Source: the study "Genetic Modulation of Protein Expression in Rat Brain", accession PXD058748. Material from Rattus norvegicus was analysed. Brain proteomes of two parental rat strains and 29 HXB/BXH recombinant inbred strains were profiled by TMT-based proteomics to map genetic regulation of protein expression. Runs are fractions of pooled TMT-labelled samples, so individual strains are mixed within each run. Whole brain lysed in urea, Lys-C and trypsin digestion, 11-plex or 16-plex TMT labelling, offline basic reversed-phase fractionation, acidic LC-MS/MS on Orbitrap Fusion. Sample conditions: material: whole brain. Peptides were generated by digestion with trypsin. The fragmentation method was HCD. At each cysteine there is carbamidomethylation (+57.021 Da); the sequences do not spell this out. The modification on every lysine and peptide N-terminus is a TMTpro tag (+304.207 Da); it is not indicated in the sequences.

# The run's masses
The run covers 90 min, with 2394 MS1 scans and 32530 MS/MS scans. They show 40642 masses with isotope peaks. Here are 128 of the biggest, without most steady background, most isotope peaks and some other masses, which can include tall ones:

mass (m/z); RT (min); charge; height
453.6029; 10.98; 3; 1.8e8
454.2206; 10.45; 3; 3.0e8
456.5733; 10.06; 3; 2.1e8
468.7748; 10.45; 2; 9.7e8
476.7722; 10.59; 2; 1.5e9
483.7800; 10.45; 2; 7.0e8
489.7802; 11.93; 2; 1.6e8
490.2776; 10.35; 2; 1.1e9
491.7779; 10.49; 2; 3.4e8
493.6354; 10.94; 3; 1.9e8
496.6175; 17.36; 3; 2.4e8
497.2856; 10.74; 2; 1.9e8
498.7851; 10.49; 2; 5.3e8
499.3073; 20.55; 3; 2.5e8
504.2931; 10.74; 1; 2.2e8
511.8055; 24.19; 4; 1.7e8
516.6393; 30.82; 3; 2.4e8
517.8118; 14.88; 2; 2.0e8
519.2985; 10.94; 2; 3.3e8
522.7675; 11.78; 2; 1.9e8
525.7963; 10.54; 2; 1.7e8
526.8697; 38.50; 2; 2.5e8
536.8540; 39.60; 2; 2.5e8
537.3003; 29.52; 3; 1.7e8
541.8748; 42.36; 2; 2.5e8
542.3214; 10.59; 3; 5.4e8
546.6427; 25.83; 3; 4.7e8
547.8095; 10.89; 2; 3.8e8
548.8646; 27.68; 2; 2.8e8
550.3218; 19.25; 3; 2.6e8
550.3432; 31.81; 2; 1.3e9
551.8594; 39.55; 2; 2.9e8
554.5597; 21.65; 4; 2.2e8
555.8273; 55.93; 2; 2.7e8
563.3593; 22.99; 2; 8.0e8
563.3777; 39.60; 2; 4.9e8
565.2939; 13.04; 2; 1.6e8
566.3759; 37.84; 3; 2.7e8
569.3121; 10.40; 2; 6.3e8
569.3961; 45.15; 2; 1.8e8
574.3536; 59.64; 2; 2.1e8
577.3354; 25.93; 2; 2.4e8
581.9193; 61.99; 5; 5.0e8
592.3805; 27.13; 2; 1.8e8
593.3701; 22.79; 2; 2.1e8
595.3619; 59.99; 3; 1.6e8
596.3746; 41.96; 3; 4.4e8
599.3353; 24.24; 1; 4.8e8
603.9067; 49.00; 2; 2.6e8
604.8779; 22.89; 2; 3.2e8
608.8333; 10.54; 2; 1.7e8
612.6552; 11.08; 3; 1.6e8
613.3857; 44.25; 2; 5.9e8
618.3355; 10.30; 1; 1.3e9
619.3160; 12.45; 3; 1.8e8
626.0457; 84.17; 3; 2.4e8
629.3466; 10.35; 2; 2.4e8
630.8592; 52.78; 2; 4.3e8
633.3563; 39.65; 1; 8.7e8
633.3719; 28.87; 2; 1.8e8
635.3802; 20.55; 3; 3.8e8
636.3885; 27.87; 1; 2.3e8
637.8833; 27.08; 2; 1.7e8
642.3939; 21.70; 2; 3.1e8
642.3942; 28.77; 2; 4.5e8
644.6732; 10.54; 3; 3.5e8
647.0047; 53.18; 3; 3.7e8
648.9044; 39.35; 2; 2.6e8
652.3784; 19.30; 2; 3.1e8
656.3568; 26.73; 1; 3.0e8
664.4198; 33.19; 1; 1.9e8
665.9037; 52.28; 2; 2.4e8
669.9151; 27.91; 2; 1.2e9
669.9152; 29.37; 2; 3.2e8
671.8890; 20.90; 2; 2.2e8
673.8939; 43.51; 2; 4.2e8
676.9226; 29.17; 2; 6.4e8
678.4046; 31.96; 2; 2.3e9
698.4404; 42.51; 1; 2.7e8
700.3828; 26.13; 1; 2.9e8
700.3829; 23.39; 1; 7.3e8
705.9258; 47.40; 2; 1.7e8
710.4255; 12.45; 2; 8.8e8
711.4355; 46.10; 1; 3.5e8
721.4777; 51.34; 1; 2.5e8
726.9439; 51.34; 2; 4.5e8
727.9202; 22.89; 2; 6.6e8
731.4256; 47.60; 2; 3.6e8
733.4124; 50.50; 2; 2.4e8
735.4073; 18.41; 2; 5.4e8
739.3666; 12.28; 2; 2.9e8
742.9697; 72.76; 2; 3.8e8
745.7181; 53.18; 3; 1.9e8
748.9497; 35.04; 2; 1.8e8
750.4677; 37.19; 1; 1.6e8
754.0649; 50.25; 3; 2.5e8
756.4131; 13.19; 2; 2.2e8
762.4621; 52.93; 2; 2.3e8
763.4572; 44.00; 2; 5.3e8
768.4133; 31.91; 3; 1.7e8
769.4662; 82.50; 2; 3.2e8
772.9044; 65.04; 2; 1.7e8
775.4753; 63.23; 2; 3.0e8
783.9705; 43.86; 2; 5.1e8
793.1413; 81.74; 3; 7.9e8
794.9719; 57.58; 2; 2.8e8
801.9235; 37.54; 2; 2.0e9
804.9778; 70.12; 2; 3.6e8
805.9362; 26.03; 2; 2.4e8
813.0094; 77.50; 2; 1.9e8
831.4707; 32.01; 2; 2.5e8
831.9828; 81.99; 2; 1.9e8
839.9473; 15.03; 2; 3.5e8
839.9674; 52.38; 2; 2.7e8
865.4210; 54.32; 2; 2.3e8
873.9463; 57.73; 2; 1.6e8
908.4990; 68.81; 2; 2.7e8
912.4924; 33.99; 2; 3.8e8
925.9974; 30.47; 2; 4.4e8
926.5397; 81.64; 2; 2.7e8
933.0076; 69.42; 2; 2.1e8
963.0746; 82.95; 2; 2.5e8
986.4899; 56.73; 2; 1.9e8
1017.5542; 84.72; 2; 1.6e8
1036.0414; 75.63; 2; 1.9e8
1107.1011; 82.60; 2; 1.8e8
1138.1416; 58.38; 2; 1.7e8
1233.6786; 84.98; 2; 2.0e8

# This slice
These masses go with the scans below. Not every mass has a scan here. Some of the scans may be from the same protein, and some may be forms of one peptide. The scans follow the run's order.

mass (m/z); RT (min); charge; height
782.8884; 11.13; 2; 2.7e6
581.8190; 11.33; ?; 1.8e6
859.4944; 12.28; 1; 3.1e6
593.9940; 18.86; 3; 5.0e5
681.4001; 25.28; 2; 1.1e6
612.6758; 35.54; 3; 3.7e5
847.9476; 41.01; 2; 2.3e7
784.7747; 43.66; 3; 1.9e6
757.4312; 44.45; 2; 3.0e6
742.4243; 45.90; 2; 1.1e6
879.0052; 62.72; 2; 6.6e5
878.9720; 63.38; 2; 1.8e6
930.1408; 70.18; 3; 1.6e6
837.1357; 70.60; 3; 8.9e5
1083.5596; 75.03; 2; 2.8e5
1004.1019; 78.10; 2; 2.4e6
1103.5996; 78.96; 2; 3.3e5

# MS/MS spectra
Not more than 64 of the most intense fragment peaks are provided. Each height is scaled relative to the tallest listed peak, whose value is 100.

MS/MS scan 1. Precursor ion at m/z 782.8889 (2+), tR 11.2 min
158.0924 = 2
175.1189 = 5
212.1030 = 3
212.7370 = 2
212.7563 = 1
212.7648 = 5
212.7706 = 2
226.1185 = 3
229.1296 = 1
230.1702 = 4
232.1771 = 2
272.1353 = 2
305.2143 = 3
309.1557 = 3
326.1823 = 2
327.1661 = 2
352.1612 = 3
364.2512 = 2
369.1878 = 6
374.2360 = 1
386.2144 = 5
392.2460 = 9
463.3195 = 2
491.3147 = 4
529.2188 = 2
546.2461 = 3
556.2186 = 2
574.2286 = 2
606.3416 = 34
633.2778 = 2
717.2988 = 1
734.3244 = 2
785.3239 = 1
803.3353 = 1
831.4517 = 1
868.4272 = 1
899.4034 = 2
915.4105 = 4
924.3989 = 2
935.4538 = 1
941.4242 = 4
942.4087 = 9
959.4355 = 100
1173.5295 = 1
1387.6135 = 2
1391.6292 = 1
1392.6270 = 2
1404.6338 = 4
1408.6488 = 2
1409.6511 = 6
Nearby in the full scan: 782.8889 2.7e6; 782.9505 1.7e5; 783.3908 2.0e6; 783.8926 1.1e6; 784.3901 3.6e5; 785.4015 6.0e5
Matched peaks: 158.0924 = y1-NH3 | 175.1189 = y1 | 212.1030 = int PN | 226.1185 = int PQ | 272.1353 = y2-NH3 | 305.2143 = tag ion | 309.1557 = int PQT-H2O | 327.1661 = int PQT | 364.2512 = a1 | 369.1878 = y3-NH3 | 386.2144 = y3 | 392.2460 = b1 | 463.3195 = a2 | 491.3147 = b2 | 529.2188 = y4-NH3 | 546.2461 = y4 | 574.2286 = int PQTSC | 606.3416 = b3 | 633.2778 = y5 | 717.2988 = y6-NH3 | 734.3244 = y6 | 831.4517 = b5 | 941.4242 = y8-H2O | 942.4087 = y8-NH3 | 959.4355 = y8 | 1173.5295 = y10
Assignment: SVDPQTSCPNR
Est. probability: 99%
Close rivals: none in contention

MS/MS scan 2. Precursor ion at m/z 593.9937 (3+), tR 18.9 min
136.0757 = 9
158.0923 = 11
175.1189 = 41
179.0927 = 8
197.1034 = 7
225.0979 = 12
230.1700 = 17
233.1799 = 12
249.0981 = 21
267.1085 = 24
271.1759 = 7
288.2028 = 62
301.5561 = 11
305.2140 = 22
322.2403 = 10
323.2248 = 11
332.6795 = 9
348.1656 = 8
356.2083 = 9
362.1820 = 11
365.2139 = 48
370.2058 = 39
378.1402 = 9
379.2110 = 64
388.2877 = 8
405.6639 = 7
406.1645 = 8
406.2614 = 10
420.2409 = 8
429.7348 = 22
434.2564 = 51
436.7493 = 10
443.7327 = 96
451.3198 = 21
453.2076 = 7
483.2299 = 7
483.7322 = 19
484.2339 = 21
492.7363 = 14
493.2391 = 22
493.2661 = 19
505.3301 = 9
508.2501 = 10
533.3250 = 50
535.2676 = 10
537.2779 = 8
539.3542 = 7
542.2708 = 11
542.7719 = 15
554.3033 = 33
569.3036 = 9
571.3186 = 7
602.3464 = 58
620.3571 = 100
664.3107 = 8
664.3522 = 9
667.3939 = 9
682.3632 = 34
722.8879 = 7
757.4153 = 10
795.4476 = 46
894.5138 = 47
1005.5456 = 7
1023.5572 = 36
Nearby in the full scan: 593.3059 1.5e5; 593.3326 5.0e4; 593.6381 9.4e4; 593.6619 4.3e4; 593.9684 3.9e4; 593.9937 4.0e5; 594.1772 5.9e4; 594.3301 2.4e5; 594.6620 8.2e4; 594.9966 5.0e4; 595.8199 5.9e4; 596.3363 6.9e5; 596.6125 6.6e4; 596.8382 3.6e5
Matched peaks: 158.0923 = y1-NH3 | 175.1189 = y1 | 197.1034 = int SH-CO | 225.0979 = int SH | 249.0981 = int HE-H2O | 267.1085 = int HE | 271.1759 = y2-NH3 | 288.2028 = y2 | 305.2140 = tag ion | 332.6795 = y5-H2O++ | 370.2058 = b4-H2O++ | 379.2110 = b4++ | 406.2614 = a1 | 434.2564 = b1 | 443.7327 = b5++ | 453.2076 = int VSHE | 493.2661 = b6++ | 505.3301 = a2 | 508.2501 = int IQHE | 533.3250 = b2 | 537.2779 = y4-NH3 | 554.3033 = y4 | 602.3464 = b3-H2O | 620.3571 = b3 | 664.3522 = y5-H2O | 682.3632 = y5 | 757.4153 = b4 | 795.4476 = y6 | 894.5138 = y7 | 1005.5456 = y8-H2O | 1023.5572 = y8
Assignment: EVSHEVIQHELR
Est. probability: 99%
Close rivals: none in contention

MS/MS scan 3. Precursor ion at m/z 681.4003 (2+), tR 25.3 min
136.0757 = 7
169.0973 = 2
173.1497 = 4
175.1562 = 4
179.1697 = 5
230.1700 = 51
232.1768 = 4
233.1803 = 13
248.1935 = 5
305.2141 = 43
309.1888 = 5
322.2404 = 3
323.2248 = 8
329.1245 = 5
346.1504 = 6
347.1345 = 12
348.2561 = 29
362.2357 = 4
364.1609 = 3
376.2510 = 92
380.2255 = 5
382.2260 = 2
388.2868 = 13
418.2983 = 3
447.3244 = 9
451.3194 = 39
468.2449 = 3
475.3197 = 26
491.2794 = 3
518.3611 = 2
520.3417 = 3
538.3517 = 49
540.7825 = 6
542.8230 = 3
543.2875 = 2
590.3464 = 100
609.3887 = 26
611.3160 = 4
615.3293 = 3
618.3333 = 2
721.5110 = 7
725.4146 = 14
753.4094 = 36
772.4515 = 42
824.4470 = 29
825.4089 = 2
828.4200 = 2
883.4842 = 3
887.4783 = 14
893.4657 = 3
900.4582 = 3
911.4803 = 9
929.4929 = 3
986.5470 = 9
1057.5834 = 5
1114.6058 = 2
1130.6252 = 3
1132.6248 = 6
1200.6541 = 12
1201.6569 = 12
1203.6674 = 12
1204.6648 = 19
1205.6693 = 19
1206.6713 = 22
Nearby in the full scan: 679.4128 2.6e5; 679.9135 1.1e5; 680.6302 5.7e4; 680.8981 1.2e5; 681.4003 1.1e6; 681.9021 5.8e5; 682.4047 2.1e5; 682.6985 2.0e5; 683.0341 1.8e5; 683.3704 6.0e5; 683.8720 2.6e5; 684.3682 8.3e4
Matched peaks: 136.0757 = Y immonium | 305.2141 = tag ion | 348.2561 = a1 | 376.2510 = b1 | 447.3244 = a2 | 451.3194 = y1 | 475.3197 = b2 | 520.3417 = y2-H2O | 538.3517 = y2 | 590.3464 = b3 | 609.3887 = y3 | 725.4146 = a4 | 753.4094 = b4 | 772.4515 = y4 | 824.4470 = b5 | 883.4842 = a6 | 887.4783 = y5 | 893.4657 = b6-H2O | 911.4803 = b6 | 986.5470 = y6
Assignment: AVDYASK
Est. probability: 99%
Close rivals: none in contention

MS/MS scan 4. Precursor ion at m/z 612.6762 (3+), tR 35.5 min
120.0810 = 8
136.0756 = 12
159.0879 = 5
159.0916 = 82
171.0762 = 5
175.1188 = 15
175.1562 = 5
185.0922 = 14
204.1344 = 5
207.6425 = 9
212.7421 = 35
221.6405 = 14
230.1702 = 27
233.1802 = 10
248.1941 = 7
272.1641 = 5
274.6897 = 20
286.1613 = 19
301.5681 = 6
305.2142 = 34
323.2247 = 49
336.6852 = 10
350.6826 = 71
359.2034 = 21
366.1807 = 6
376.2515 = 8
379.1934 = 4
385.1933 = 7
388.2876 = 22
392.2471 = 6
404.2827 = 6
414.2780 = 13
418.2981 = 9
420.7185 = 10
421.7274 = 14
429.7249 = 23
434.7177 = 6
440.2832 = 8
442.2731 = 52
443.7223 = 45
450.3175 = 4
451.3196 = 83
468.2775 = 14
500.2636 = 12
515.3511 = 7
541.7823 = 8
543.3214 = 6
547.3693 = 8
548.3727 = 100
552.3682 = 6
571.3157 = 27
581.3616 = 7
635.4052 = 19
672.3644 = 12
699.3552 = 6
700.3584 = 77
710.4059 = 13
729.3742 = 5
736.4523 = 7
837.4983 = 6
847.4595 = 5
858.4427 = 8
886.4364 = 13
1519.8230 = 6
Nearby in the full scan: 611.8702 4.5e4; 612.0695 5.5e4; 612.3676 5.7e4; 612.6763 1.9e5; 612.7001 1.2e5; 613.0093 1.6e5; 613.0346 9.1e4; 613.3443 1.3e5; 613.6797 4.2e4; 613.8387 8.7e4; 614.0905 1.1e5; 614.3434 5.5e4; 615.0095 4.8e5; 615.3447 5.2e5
Matched peaks: 159.0916 = W immonium | 185.0922 = int SP | 221.6405 = b1++ | 274.6897 = y2++ | 286.1613 = b2++ | 305.2142 = tag ion | 350.6826 = b3++ | 414.2780 = a1 | 434.7177 = b4-H2O++ | 442.2731 = b1 | 443.7223 = b4++ | 451.3196 = y1 | 500.2636 = b5++ | 541.7823 = b6-H2O++ | 543.3214 = a2 | 548.3727 = y2 | 571.3157 = b2 | 635.4052 = y3 | 672.3644 = a3 | 700.3584 = b3 | 736.4523 = y4 | 837.4983 = y5 | 858.4427 = a4 | 886.4364 = b4
Assignment: HEEWLTTSPK
Est. probability: 99%
Close rivals: none in contention

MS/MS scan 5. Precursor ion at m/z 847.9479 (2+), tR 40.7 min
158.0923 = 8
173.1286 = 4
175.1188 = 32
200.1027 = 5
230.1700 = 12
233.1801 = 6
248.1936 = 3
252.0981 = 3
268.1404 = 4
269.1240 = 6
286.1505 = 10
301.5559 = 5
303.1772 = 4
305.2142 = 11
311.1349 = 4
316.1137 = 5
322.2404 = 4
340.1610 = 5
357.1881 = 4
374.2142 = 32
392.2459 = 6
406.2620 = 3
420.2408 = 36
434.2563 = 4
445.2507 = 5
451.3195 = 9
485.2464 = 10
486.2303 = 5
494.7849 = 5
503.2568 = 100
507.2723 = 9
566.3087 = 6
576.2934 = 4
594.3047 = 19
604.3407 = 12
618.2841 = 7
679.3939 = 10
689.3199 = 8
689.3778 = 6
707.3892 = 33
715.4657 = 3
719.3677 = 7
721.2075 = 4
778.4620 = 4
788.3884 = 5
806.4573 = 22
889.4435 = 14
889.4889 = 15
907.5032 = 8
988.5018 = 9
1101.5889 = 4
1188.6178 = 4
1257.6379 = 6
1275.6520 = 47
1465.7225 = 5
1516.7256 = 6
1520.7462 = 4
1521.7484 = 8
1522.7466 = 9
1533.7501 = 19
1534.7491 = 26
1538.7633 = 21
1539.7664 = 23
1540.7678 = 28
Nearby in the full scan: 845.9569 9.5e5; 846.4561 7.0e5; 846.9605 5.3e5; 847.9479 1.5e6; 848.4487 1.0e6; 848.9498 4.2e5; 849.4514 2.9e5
Matched peaks: 158.0923 = y1-NH3 | 175.1188 = y1 | 200.1027 = int AQ | 286.1505 = y2-NH3 | 303.1772 = y2 | 305.2142 = tag ion | 316.1137 = int ADE | 357.1881 = y3-NH3 | 374.2142 = y3 | 392.2459 = a1 | 420.2408 = b1 | 485.2464 = y4-H2O | 486.2303 = y4-NH3 | 503.2568 = y4 | 507.2723 = b2 | 566.3087 = a3 | 576.2934 = b3-H2O | 594.3047 = b3 | 618.2841 = y5 | 679.3939 = a4 | 689.3199 = y6 | 689.3778 = b4-H2O | 707.3892 = b4 | 778.4620 = a5 | 788.3884 = y7 | 806.4573 = b5 | 889.4435 = y8 | 889.4889 = b6-H2O | 907.5032 = b6 | 988.5018 = y9 | 1101.5889 = y10 | 1188.6178 = y11 | 1257.6379 = y12-H2O | 1275.6520 = y12
Assignment: DSSLVTVADEAQR
Est. probability: 99%
Close rivals: none in contention

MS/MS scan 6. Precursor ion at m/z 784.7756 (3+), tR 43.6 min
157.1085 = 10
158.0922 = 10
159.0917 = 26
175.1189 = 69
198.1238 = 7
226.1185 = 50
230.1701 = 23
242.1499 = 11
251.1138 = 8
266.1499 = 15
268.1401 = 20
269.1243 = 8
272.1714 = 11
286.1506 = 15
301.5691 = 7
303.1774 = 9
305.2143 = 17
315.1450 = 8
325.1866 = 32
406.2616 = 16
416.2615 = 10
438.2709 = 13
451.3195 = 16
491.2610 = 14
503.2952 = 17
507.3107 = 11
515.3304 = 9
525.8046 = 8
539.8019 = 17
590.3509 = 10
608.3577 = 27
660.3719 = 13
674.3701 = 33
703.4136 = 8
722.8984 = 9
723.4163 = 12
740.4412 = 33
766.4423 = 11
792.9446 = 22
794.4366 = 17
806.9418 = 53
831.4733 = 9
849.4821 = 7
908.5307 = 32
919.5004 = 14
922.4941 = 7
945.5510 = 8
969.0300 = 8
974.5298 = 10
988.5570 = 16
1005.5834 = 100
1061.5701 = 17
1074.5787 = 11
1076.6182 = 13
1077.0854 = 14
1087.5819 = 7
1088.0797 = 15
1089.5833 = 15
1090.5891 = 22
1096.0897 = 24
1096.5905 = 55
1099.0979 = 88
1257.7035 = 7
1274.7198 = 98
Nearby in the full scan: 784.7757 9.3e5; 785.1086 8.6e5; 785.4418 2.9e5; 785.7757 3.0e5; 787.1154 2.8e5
Matched peaks: 157.1085 = y1-H2O | 158.0922 = y1-NH3 | 159.0917 = W immonium | 175.1189 = y1 | 198.1238 = int PQ-CO | 226.1185 = int PQ | 242.1499 = int LQ | 266.1499 = int APP | 286.1506 = y2-NH3 | 303.1774 = y2 | 305.2143 = tag ion | 315.1450 = int WQ | 325.1866 = int PQV | 406.2616 = b1 | 416.2615 = y3 | 438.2709 = int PQVL | 491.2610 = int PPAPQ | 503.2952 = y9++ | 507.3107 = b2 | 515.3304 = y4 | 539.8019 = b6++ | 590.3509 = b3-H2O | 608.3577 = b3 | 674.3701 = b9++ | 722.8984 = b10++ | 723.4163 = y6-NH3 | 740.4412 = y6 | 766.4423 = a4 | 794.4366 = b4 | 806.9418 = b12++ | 908.5307 = y8 | 919.5004 = b14++ | 922.4941 = b5 | 969.0300 = b15++ | 988.5570 = y9-NH3 | 1005.5834 = y9 | 1061.5701 = b6-NH3 | 1076.6182 = y10 | 1257.7035 = y12-NH3 | 1274.7198 = y12
Assignment: TTTWQRPTAPPAPQVLQR
Est. probability: 99%
Close rivals: none in contention

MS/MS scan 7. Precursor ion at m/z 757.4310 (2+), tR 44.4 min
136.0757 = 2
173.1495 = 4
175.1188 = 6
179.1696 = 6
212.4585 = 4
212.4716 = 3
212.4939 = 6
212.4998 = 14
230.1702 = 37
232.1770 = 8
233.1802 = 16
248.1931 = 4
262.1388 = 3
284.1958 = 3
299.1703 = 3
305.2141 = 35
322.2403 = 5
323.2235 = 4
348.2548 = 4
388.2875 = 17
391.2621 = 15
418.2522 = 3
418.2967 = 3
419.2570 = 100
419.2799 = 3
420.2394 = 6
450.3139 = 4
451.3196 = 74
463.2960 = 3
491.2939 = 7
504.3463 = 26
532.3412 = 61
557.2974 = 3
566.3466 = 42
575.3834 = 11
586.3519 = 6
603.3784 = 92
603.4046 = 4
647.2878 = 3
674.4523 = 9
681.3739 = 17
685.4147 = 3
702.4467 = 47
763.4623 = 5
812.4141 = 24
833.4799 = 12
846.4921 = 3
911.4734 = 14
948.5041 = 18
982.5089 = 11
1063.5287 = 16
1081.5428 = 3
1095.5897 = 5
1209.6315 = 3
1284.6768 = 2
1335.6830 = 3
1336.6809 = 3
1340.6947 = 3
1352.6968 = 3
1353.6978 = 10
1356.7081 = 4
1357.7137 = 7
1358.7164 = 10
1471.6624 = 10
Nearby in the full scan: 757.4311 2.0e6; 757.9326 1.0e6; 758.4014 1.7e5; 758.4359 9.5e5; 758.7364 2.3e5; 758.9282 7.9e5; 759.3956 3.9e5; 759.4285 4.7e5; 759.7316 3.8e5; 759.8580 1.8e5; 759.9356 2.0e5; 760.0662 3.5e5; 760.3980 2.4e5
Matched peaks: 284.1958 = int LAV | 305.2141 = tag ion | 391.2621 = a1 | 419.2570 = b1 | 451.3196 = y1 | 504.3463 = a2 | 532.3412 = b2 | 566.3466 = y2 | 575.3834 = a3 | 586.3519 = b3-NH3 | 603.3784 = b3 | 674.4523 = a4 | 681.3739 = y3 | 685.4147 = b4-NH3 | 702.4467 = b4 | 812.4141 = y4 | 833.4799 = b5 | 911.4734 = y5
Assignment: NLAVMDDK
Est. probability: 99%
Close rivals: none in contention

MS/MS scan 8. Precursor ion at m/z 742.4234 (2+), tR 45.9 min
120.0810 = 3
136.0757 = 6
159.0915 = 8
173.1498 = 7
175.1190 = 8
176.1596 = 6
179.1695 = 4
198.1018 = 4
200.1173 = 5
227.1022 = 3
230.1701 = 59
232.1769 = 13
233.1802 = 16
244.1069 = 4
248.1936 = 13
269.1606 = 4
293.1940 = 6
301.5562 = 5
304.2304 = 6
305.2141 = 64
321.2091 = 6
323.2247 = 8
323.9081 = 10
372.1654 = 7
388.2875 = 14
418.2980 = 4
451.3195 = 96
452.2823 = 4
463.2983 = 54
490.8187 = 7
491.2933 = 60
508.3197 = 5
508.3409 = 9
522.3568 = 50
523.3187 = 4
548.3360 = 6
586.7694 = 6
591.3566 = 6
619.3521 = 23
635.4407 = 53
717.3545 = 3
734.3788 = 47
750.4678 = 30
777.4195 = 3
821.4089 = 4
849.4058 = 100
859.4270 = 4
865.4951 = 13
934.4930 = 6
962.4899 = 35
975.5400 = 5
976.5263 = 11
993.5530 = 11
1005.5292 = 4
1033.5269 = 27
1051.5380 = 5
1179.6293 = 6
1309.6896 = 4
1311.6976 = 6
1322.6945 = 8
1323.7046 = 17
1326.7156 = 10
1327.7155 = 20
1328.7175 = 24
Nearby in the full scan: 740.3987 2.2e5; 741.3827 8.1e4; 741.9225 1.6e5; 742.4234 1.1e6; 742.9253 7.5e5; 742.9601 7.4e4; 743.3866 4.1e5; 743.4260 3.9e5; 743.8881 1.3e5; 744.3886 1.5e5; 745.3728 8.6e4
Matched peaks: 159.0915 = W immonium | 305.2141 = tag ion | 451.3195 = y1 | 463.2983 = a1 | 491.2933 = b1 | 522.3568 = y2 | 591.3566 = a2 | 619.3521 = b2 | 635.4407 = y3 | 717.3545 = b3-NH3 | 734.3788 = b3 | 750.4678 = y4 | 821.4089 = a4 | 849.4058 = b4 | 865.4951 = y5 | 934.4930 = a5 | 962.4899 = b5 | 975.5400 = y6-H2O | 976.5263 = y6-NH3 | 993.5530 = y6 | 1005.5292 = a6 | 1033.5269 = b6
Assignment: WQDDLAK
Est. probability: 99%
Close rivals: none in contention

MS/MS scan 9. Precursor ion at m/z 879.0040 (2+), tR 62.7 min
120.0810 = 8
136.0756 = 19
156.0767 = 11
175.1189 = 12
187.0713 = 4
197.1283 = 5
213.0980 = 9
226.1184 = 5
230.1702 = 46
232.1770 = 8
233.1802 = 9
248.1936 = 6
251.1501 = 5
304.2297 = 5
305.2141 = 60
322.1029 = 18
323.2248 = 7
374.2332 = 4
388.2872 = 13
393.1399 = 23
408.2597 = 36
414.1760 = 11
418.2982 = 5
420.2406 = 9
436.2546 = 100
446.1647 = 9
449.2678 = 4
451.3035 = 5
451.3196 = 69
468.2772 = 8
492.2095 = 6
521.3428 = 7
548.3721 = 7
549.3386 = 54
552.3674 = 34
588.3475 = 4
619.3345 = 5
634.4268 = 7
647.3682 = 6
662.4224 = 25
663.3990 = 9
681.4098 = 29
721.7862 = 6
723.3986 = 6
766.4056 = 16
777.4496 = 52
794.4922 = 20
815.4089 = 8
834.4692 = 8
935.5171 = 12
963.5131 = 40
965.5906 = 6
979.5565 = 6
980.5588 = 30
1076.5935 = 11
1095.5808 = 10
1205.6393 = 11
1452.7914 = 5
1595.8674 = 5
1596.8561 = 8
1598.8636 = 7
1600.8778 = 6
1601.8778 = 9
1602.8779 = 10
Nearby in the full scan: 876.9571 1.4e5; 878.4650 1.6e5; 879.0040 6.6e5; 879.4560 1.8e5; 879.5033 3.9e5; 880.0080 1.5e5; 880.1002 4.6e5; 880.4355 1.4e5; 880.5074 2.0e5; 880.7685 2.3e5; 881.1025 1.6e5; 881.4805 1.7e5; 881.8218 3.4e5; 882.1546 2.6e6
Matched peaks: 187.0713 = int GE | 305.2141 = tag ion | 408.2597 = a1 | 436.2546 = b1 | 451.3196 = y1 | 521.3428 = a2 | 549.3386 = b2 | 552.3674 = y2 | 634.4268 = a3 | 662.4224 = b3 | 663.3990 = y3-H2O | 681.4098 = y3 | 777.4496 = b4 | 794.4922 = y4 | 834.4692 = b5 | 935.5171 = a6 | 963.5131 = b6 | 980.5588 = y6 | 1076.5935 = b7 | 1095.5808 = y7 | 1205.6393 = b8
Assignment: MLLDGEIETK
Est. probability: 99%
Close rivals: none in contention

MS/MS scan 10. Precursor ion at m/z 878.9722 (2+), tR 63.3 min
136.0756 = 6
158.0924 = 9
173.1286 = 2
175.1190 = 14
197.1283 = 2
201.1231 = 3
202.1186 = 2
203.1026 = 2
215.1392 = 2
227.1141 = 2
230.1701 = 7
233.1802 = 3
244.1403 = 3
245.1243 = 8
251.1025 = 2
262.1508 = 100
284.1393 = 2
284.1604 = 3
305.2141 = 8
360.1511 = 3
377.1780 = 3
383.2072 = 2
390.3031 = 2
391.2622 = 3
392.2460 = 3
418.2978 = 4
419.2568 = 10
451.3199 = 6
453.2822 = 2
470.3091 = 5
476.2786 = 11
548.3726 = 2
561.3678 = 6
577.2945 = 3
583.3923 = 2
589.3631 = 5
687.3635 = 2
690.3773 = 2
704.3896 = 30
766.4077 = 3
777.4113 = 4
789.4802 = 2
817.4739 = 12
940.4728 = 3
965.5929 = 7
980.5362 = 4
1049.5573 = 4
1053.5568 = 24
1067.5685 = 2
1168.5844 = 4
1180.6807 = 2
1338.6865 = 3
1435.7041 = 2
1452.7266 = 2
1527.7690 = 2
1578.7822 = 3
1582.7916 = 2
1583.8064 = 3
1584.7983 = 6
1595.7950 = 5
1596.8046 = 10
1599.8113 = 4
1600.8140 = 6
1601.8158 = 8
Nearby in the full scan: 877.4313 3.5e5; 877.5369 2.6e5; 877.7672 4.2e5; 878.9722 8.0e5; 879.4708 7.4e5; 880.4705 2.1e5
Matched peaks: 136.0756 = Y immonium | 158.0924 = y1-NH3 | 173.1286 = int SL-CO | 175.1190 = y1 | 197.1283 = int LT-H2O | 201.1231 = int SL | 215.1392 = int LT | 244.1403 = y2-H2O | 245.1243 = y2-NH3 | 251.1025 = int YS | 262.1508 = y2 | 305.2141 = tag ion | 360.1511 = y3-NH3 | 377.1780 = y3 | 391.2622 = a1 | 419.2568 = b1 | 476.2786 = b2 | 561.3678 = a3 | 577.2945 = y5 | 589.3631 = b3 | 687.3635 = b4-NH3 | 690.3773 = y6 | 704.3896 = b4 | 777.4113 = y7 | 789.4802 = a5 | 817.4739 = b5 | 940.4728 = y8 | 980.5362 = b6 | 1049.5573 = b7-H2O | 1053.5568 = y9 | 1067.5685 = b7 | 1168.5844 = y10 | 1338.6865 = y12
Assignment: NGIDIYSLTVDSR
Est. probability: 99%
Close rivals: none in contention

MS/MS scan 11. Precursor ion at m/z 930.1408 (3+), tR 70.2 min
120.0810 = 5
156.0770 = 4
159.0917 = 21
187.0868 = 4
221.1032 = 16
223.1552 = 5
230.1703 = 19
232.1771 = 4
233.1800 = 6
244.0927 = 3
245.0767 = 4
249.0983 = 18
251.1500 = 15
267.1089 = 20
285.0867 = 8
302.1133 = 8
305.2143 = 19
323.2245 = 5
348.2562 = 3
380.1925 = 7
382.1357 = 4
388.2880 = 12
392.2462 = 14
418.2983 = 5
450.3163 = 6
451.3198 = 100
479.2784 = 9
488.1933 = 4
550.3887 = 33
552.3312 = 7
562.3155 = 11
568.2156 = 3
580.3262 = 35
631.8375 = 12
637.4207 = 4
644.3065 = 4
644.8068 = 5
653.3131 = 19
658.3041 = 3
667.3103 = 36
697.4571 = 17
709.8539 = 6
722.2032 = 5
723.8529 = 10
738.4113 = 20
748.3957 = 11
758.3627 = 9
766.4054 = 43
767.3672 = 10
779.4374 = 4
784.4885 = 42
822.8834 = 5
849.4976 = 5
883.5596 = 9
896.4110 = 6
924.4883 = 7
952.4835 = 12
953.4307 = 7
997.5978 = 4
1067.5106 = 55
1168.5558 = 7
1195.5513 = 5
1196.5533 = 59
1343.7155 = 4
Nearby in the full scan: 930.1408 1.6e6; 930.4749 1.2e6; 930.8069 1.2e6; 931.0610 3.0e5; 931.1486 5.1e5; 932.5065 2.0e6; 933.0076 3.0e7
Matched peaks: 120.0810 = F immonium | 159.0917 = W immonium | 223.1552 = int HL-CO | 244.0927 = int EN | 245.0767 = int DE | 249.0983 = int EH-H2O | 251.1500 = int HL | 267.1089 = int EH | 302.1133 = int WD | 305.2143 = tag ion | 380.1925 = int EHL | 382.1357 = int DEH | 392.2462 = b1 | 451.3198 = y1 | 479.2784 = b2 | 488.1933 = int WWD | 550.3887 = y2 | 552.3312 = a3 | 562.3155 = b3-H2O | 568.2156 = int WDEH | 580.3262 = b3 | 658.3041 = b8-H2O++ | 667.3103 = b8++ | 697.4571 = y3 | 723.8529 = b9++ | 738.4113 = a4 | 748.3957 = b4-H2O | 758.3627 = b10-H2O++ | 766.4054 = b4 | 767.3672 = b10++ | 784.4885 = y4 | 822.8834 = b11-H2O++ | 883.5596 = y5 | 896.4110 = b12++ | 924.4883 = a5 | 952.4835 = b5 | 953.4307 = b13++ | 997.5978 = y6 | 1067.5106 = b6 | 1168.5558 = a7 | 1196.5533 = b7
Assignment: SSTWWDEHLSEENVSFVK
Est. probability: 99%
Close rivals: none in contention

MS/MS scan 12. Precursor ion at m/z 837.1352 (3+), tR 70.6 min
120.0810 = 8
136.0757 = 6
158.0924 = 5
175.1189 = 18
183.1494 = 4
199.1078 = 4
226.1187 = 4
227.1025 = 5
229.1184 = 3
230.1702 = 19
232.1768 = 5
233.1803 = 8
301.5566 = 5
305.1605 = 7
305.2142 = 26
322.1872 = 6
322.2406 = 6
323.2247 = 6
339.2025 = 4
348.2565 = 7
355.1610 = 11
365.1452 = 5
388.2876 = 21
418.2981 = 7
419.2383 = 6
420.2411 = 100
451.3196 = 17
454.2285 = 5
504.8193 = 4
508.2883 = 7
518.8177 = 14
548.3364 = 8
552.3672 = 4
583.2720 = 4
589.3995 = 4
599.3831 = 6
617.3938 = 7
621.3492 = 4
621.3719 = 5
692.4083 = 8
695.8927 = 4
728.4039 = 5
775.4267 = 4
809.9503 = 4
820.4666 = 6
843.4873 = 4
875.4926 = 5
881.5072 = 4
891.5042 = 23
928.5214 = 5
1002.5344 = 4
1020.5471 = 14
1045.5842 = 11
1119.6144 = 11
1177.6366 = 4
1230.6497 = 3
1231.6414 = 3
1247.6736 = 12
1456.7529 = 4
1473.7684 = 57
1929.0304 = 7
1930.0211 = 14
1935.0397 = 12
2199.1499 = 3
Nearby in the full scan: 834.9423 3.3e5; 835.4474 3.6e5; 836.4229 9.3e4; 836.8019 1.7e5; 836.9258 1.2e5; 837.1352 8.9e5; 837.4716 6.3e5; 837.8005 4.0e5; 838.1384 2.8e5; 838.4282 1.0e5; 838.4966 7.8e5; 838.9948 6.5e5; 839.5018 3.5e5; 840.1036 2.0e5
Matched peaks: 120.0810 = F immonium | 158.0924 = y1-NH3 | 175.1189 = y1 | 199.1078 = int PE-CO | 227.1025 = int PE | 229.1184 = int VE | 305.1605 = y2-NH3 | 305.2142 = tag ion | 322.1872 = y2 | 355.1610 = int PEQ | 420.2411 = b1 | 454.2285 = int PEQV | 508.2883 = y4 | 518.8177 = b4++ | 583.2720 = int PEQVE | 599.3831 = int PSK-H2O | 617.3938 = int PSK | 621.3719 = y5 | 692.4083 = y6 | 695.8927 = b7++ | 809.9503 = b9++ | 820.4666 = y7 | 843.4873 = int PSKPE | 891.5042 = y8 | 1002.5344 = y9-H2O | 1020.5471 = y9 | 1045.5842 = y16++ | 1119.6144 = y10 | 1230.6497 = y11-NH3 | 1247.6736 = y11 | 1456.7529 = y13-NH3 | 1473.7684 = y13
Assignment: DPSKPEQVEAQALSVFR
Est. probability: 99%
Close rivals: none in contention

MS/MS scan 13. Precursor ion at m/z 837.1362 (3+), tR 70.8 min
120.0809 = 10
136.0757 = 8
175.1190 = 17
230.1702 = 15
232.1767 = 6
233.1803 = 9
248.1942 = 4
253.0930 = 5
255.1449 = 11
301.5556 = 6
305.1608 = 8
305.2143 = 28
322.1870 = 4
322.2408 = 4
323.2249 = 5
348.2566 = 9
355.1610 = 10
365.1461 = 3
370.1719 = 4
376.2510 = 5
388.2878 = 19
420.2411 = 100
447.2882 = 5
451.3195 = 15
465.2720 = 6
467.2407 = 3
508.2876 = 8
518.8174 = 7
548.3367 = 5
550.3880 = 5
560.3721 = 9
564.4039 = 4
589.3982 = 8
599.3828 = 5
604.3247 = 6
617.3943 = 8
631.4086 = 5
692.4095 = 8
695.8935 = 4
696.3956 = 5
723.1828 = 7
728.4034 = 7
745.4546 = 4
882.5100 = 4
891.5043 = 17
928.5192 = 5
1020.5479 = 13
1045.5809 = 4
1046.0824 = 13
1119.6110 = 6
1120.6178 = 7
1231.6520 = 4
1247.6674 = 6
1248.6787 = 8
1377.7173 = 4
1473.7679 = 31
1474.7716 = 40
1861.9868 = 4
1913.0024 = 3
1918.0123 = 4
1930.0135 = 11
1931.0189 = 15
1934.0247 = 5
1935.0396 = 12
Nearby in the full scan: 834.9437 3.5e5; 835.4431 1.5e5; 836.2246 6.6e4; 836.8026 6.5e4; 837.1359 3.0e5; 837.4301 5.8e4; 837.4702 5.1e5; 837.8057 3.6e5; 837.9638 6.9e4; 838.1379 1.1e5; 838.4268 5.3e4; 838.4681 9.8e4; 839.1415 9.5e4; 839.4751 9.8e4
Same precursor as scan 12 and at about the same time. Recurring here: that scan's y4, y6, y8, y9, y10, y11, y13 and y16++.
Matched peaks: 120.0809 = F immonium | 175.1190 = y1 | 305.1608 = y2-NH3 | 305.2143 = tag ion | 322.1870 = y2 | 355.1610 = int PEQ | 420.2411 = b1 | 508.2876 = y4 | 518.8174 = b4++ | 599.3828 = int PSK-H2O | 604.3247 = b3 | 617.3943 = int PSK | 692.4095 = y6 | 695.8935 = b7++ | 696.3956 = b7++ isotope | 891.5043 = y8 | 1020.5479 = y9 | 1045.5809 = y16++ | 1119.6110 = y10 | 1120.6178 = y10 isotope | 1247.6674 = y11 | 1248.6787 = y11 isotope | 1473.7679 = y13 | 1474.7716 = y13 isotope
Assignment: DPSKPEQVEAQALSVFR
Est. probability: 99%
Close rivals: none in contention

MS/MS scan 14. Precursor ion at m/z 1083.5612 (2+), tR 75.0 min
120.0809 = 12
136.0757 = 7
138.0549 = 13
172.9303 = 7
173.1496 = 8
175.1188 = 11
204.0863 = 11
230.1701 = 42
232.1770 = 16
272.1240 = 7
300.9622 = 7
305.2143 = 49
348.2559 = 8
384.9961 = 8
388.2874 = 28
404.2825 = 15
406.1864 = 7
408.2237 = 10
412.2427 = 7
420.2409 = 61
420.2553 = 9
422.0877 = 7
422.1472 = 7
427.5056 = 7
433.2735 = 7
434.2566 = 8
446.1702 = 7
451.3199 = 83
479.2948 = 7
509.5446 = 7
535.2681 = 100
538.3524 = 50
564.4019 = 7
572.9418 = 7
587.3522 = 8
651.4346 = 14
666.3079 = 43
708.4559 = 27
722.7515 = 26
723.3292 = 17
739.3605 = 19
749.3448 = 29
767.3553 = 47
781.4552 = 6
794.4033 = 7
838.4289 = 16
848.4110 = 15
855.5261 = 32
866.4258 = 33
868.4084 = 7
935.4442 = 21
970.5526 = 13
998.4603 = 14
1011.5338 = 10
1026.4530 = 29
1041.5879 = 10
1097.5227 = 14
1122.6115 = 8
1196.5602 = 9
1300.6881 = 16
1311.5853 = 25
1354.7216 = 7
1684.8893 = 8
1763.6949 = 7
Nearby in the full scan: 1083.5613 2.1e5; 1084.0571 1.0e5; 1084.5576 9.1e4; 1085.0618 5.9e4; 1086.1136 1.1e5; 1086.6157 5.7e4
Matched peaks: 120.0809 = F immonium | 305.2143 = tag ion | 420.2409 = b1 | 446.1702 = int CVAD | 451.3199 = y1 | 535.2681 = b2 | 538.3524 = y2 | 651.4346 = y3 | 666.3079 = b3 | 708.4559 = y4 | 739.3605 = a4 | 749.3448 = b4-H2O | 767.3553 = b4 | 838.4289 = a5 | 848.4110 = b5-H2O | 855.5261 = y5 | 866.4258 = b5 | 970.5526 = y6 | 998.4603 = a6 | 1026.4530 = b6 | 1041.5879 = y7 | 1196.5602 = b8 | 1300.6881 = y9 | 1311.5853 = b9
Assignment: DDMTVCVADFGLSK
Est. probability: 99%
Close rivals: none in contention

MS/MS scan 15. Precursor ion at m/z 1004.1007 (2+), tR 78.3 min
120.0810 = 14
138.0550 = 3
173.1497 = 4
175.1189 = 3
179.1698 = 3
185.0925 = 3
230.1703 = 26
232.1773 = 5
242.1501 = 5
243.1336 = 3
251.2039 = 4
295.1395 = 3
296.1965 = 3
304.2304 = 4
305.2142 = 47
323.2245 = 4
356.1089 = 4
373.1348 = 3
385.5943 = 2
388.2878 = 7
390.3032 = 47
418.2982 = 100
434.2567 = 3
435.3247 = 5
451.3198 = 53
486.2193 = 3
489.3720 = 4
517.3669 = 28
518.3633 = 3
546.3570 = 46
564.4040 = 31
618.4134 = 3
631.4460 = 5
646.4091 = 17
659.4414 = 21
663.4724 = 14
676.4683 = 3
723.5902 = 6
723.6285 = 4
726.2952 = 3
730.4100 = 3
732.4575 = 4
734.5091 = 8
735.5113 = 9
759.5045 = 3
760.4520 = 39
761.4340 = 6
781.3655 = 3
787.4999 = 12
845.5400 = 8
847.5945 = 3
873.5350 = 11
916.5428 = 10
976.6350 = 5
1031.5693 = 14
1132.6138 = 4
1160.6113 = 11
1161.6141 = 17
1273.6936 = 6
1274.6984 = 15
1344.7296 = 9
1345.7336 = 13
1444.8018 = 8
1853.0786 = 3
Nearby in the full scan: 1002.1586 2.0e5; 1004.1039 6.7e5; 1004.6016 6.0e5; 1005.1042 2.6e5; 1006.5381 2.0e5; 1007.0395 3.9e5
Matched peaks: 242.1501 = int QL | 243.1336 = int EL | 305.2142 = tag ion | 373.1348 = int QED | 390.3032 = a1 | 418.2982 = b1 | 451.3198 = y1 | 486.2193 = int LQED | 518.3633 = a2 | 546.3570 = b2 | 564.4040 = y2 | 631.4460 = a3 | 659.4414 = b3 | 663.4724 = y3 | 734.5091 = y4 | 759.5045 = a4 | 787.4999 = b4 | 847.5945 = y5 | 916.5428 = b5 | 976.6350 = y6 | 1031.5693 = b6 | 1132.6138 = a7 | 1160.6113 = b7 | 1273.6936 = b8 | 1344.7296 = b9 | 1345.7336 = b9 isotope
Assignment: LQLQEDELAVLK
Est. probability: 99%
Close rivals: none in contention

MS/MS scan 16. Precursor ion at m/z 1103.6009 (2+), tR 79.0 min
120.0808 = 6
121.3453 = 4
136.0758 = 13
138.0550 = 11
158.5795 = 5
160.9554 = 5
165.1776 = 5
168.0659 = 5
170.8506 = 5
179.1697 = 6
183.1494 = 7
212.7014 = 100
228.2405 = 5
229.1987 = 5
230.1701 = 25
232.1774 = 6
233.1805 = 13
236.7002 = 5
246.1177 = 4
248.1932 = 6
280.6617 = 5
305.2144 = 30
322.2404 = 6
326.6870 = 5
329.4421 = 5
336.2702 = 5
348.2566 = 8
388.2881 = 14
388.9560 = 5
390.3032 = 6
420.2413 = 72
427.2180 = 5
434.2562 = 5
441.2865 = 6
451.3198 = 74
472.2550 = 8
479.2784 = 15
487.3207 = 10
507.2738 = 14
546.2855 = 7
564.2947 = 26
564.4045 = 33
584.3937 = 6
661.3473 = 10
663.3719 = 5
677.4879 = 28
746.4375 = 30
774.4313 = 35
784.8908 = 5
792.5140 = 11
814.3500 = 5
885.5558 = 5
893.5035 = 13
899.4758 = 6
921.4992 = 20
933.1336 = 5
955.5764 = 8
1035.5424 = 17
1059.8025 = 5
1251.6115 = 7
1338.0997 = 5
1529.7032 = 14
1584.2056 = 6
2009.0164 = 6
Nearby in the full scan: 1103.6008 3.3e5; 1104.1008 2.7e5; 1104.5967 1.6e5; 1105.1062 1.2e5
Matched peaks: 120.0808 = F immonium | 136.0758 = Y immonium | 305.2144 = tag ion | 420.2413 = b1 | 451.3198 = y1 | 472.2550 = int PLFN | 479.2784 = a2 | 507.2738 = b2 | 546.2855 = b3-H2O | 564.2947 = b3 | 564.4045 = y2 | 661.3473 = b4 | 677.4879 = y3 | 746.4375 = a5 | 774.4313 = b5 | 792.5140 = y4 | 893.5035 = a6 | 921.4992 = b6 | 955.5764 = y5 | 1035.5424 = b7 | 1251.6115 = b9 | 1529.7032 = b11
Assignment: DSGPLFNTDYDILK
Est. probability: 99%
Close rivals: none in contention

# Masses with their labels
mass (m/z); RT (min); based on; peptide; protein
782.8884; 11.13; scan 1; SVDPQTSCPNR; Anks1b
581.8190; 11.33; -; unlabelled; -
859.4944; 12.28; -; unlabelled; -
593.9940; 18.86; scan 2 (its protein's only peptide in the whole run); EVSHEVIQHELR; Rbbp6 (rests on one peptide)
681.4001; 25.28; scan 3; AVDYASK; Itih4
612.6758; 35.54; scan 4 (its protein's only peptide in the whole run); HEEWLTTSPK; Camta1 (rests on one peptide)
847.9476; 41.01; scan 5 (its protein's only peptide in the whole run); DSSLVTVADEAQR; Zdbf2 (rests on one peptide)
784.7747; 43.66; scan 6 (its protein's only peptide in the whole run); TTTWQRPTAPPAPQVLQR; Hecw2 (rests on one peptide)
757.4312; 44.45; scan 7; NLAVMDDK; Spta1
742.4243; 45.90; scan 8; WQDDLAK; Lmo7
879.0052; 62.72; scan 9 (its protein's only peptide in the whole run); MLLDGEIETK; Aass (rests on one peptide)
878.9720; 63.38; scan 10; NGIDIYSLTVDSR; Itih4
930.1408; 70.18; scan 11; SSTWWDEHLSEENVSFVK; Mrpl3
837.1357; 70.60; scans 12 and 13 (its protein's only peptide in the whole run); DPSKPEQVEAQALSVFR; Plin3 (rests on one peptide)
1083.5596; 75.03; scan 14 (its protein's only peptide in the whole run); DDMTVCVADFGLSK; Mertk (rests on one peptide)
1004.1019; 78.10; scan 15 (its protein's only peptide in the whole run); LQLQEDELAVLK; Eml2 (rests on one peptide)
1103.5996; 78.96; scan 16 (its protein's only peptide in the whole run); DSGPLFNTDYDILK; Pold3 (rests on one peptide)

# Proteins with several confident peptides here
- Scans 3 and 10: 2 peptides of Inter alpha-trypsin inhibitor, heavy chain 4 (Itih4, F7EYF5). These scans cover residues 31-43 and 337-343 of its 933 residues.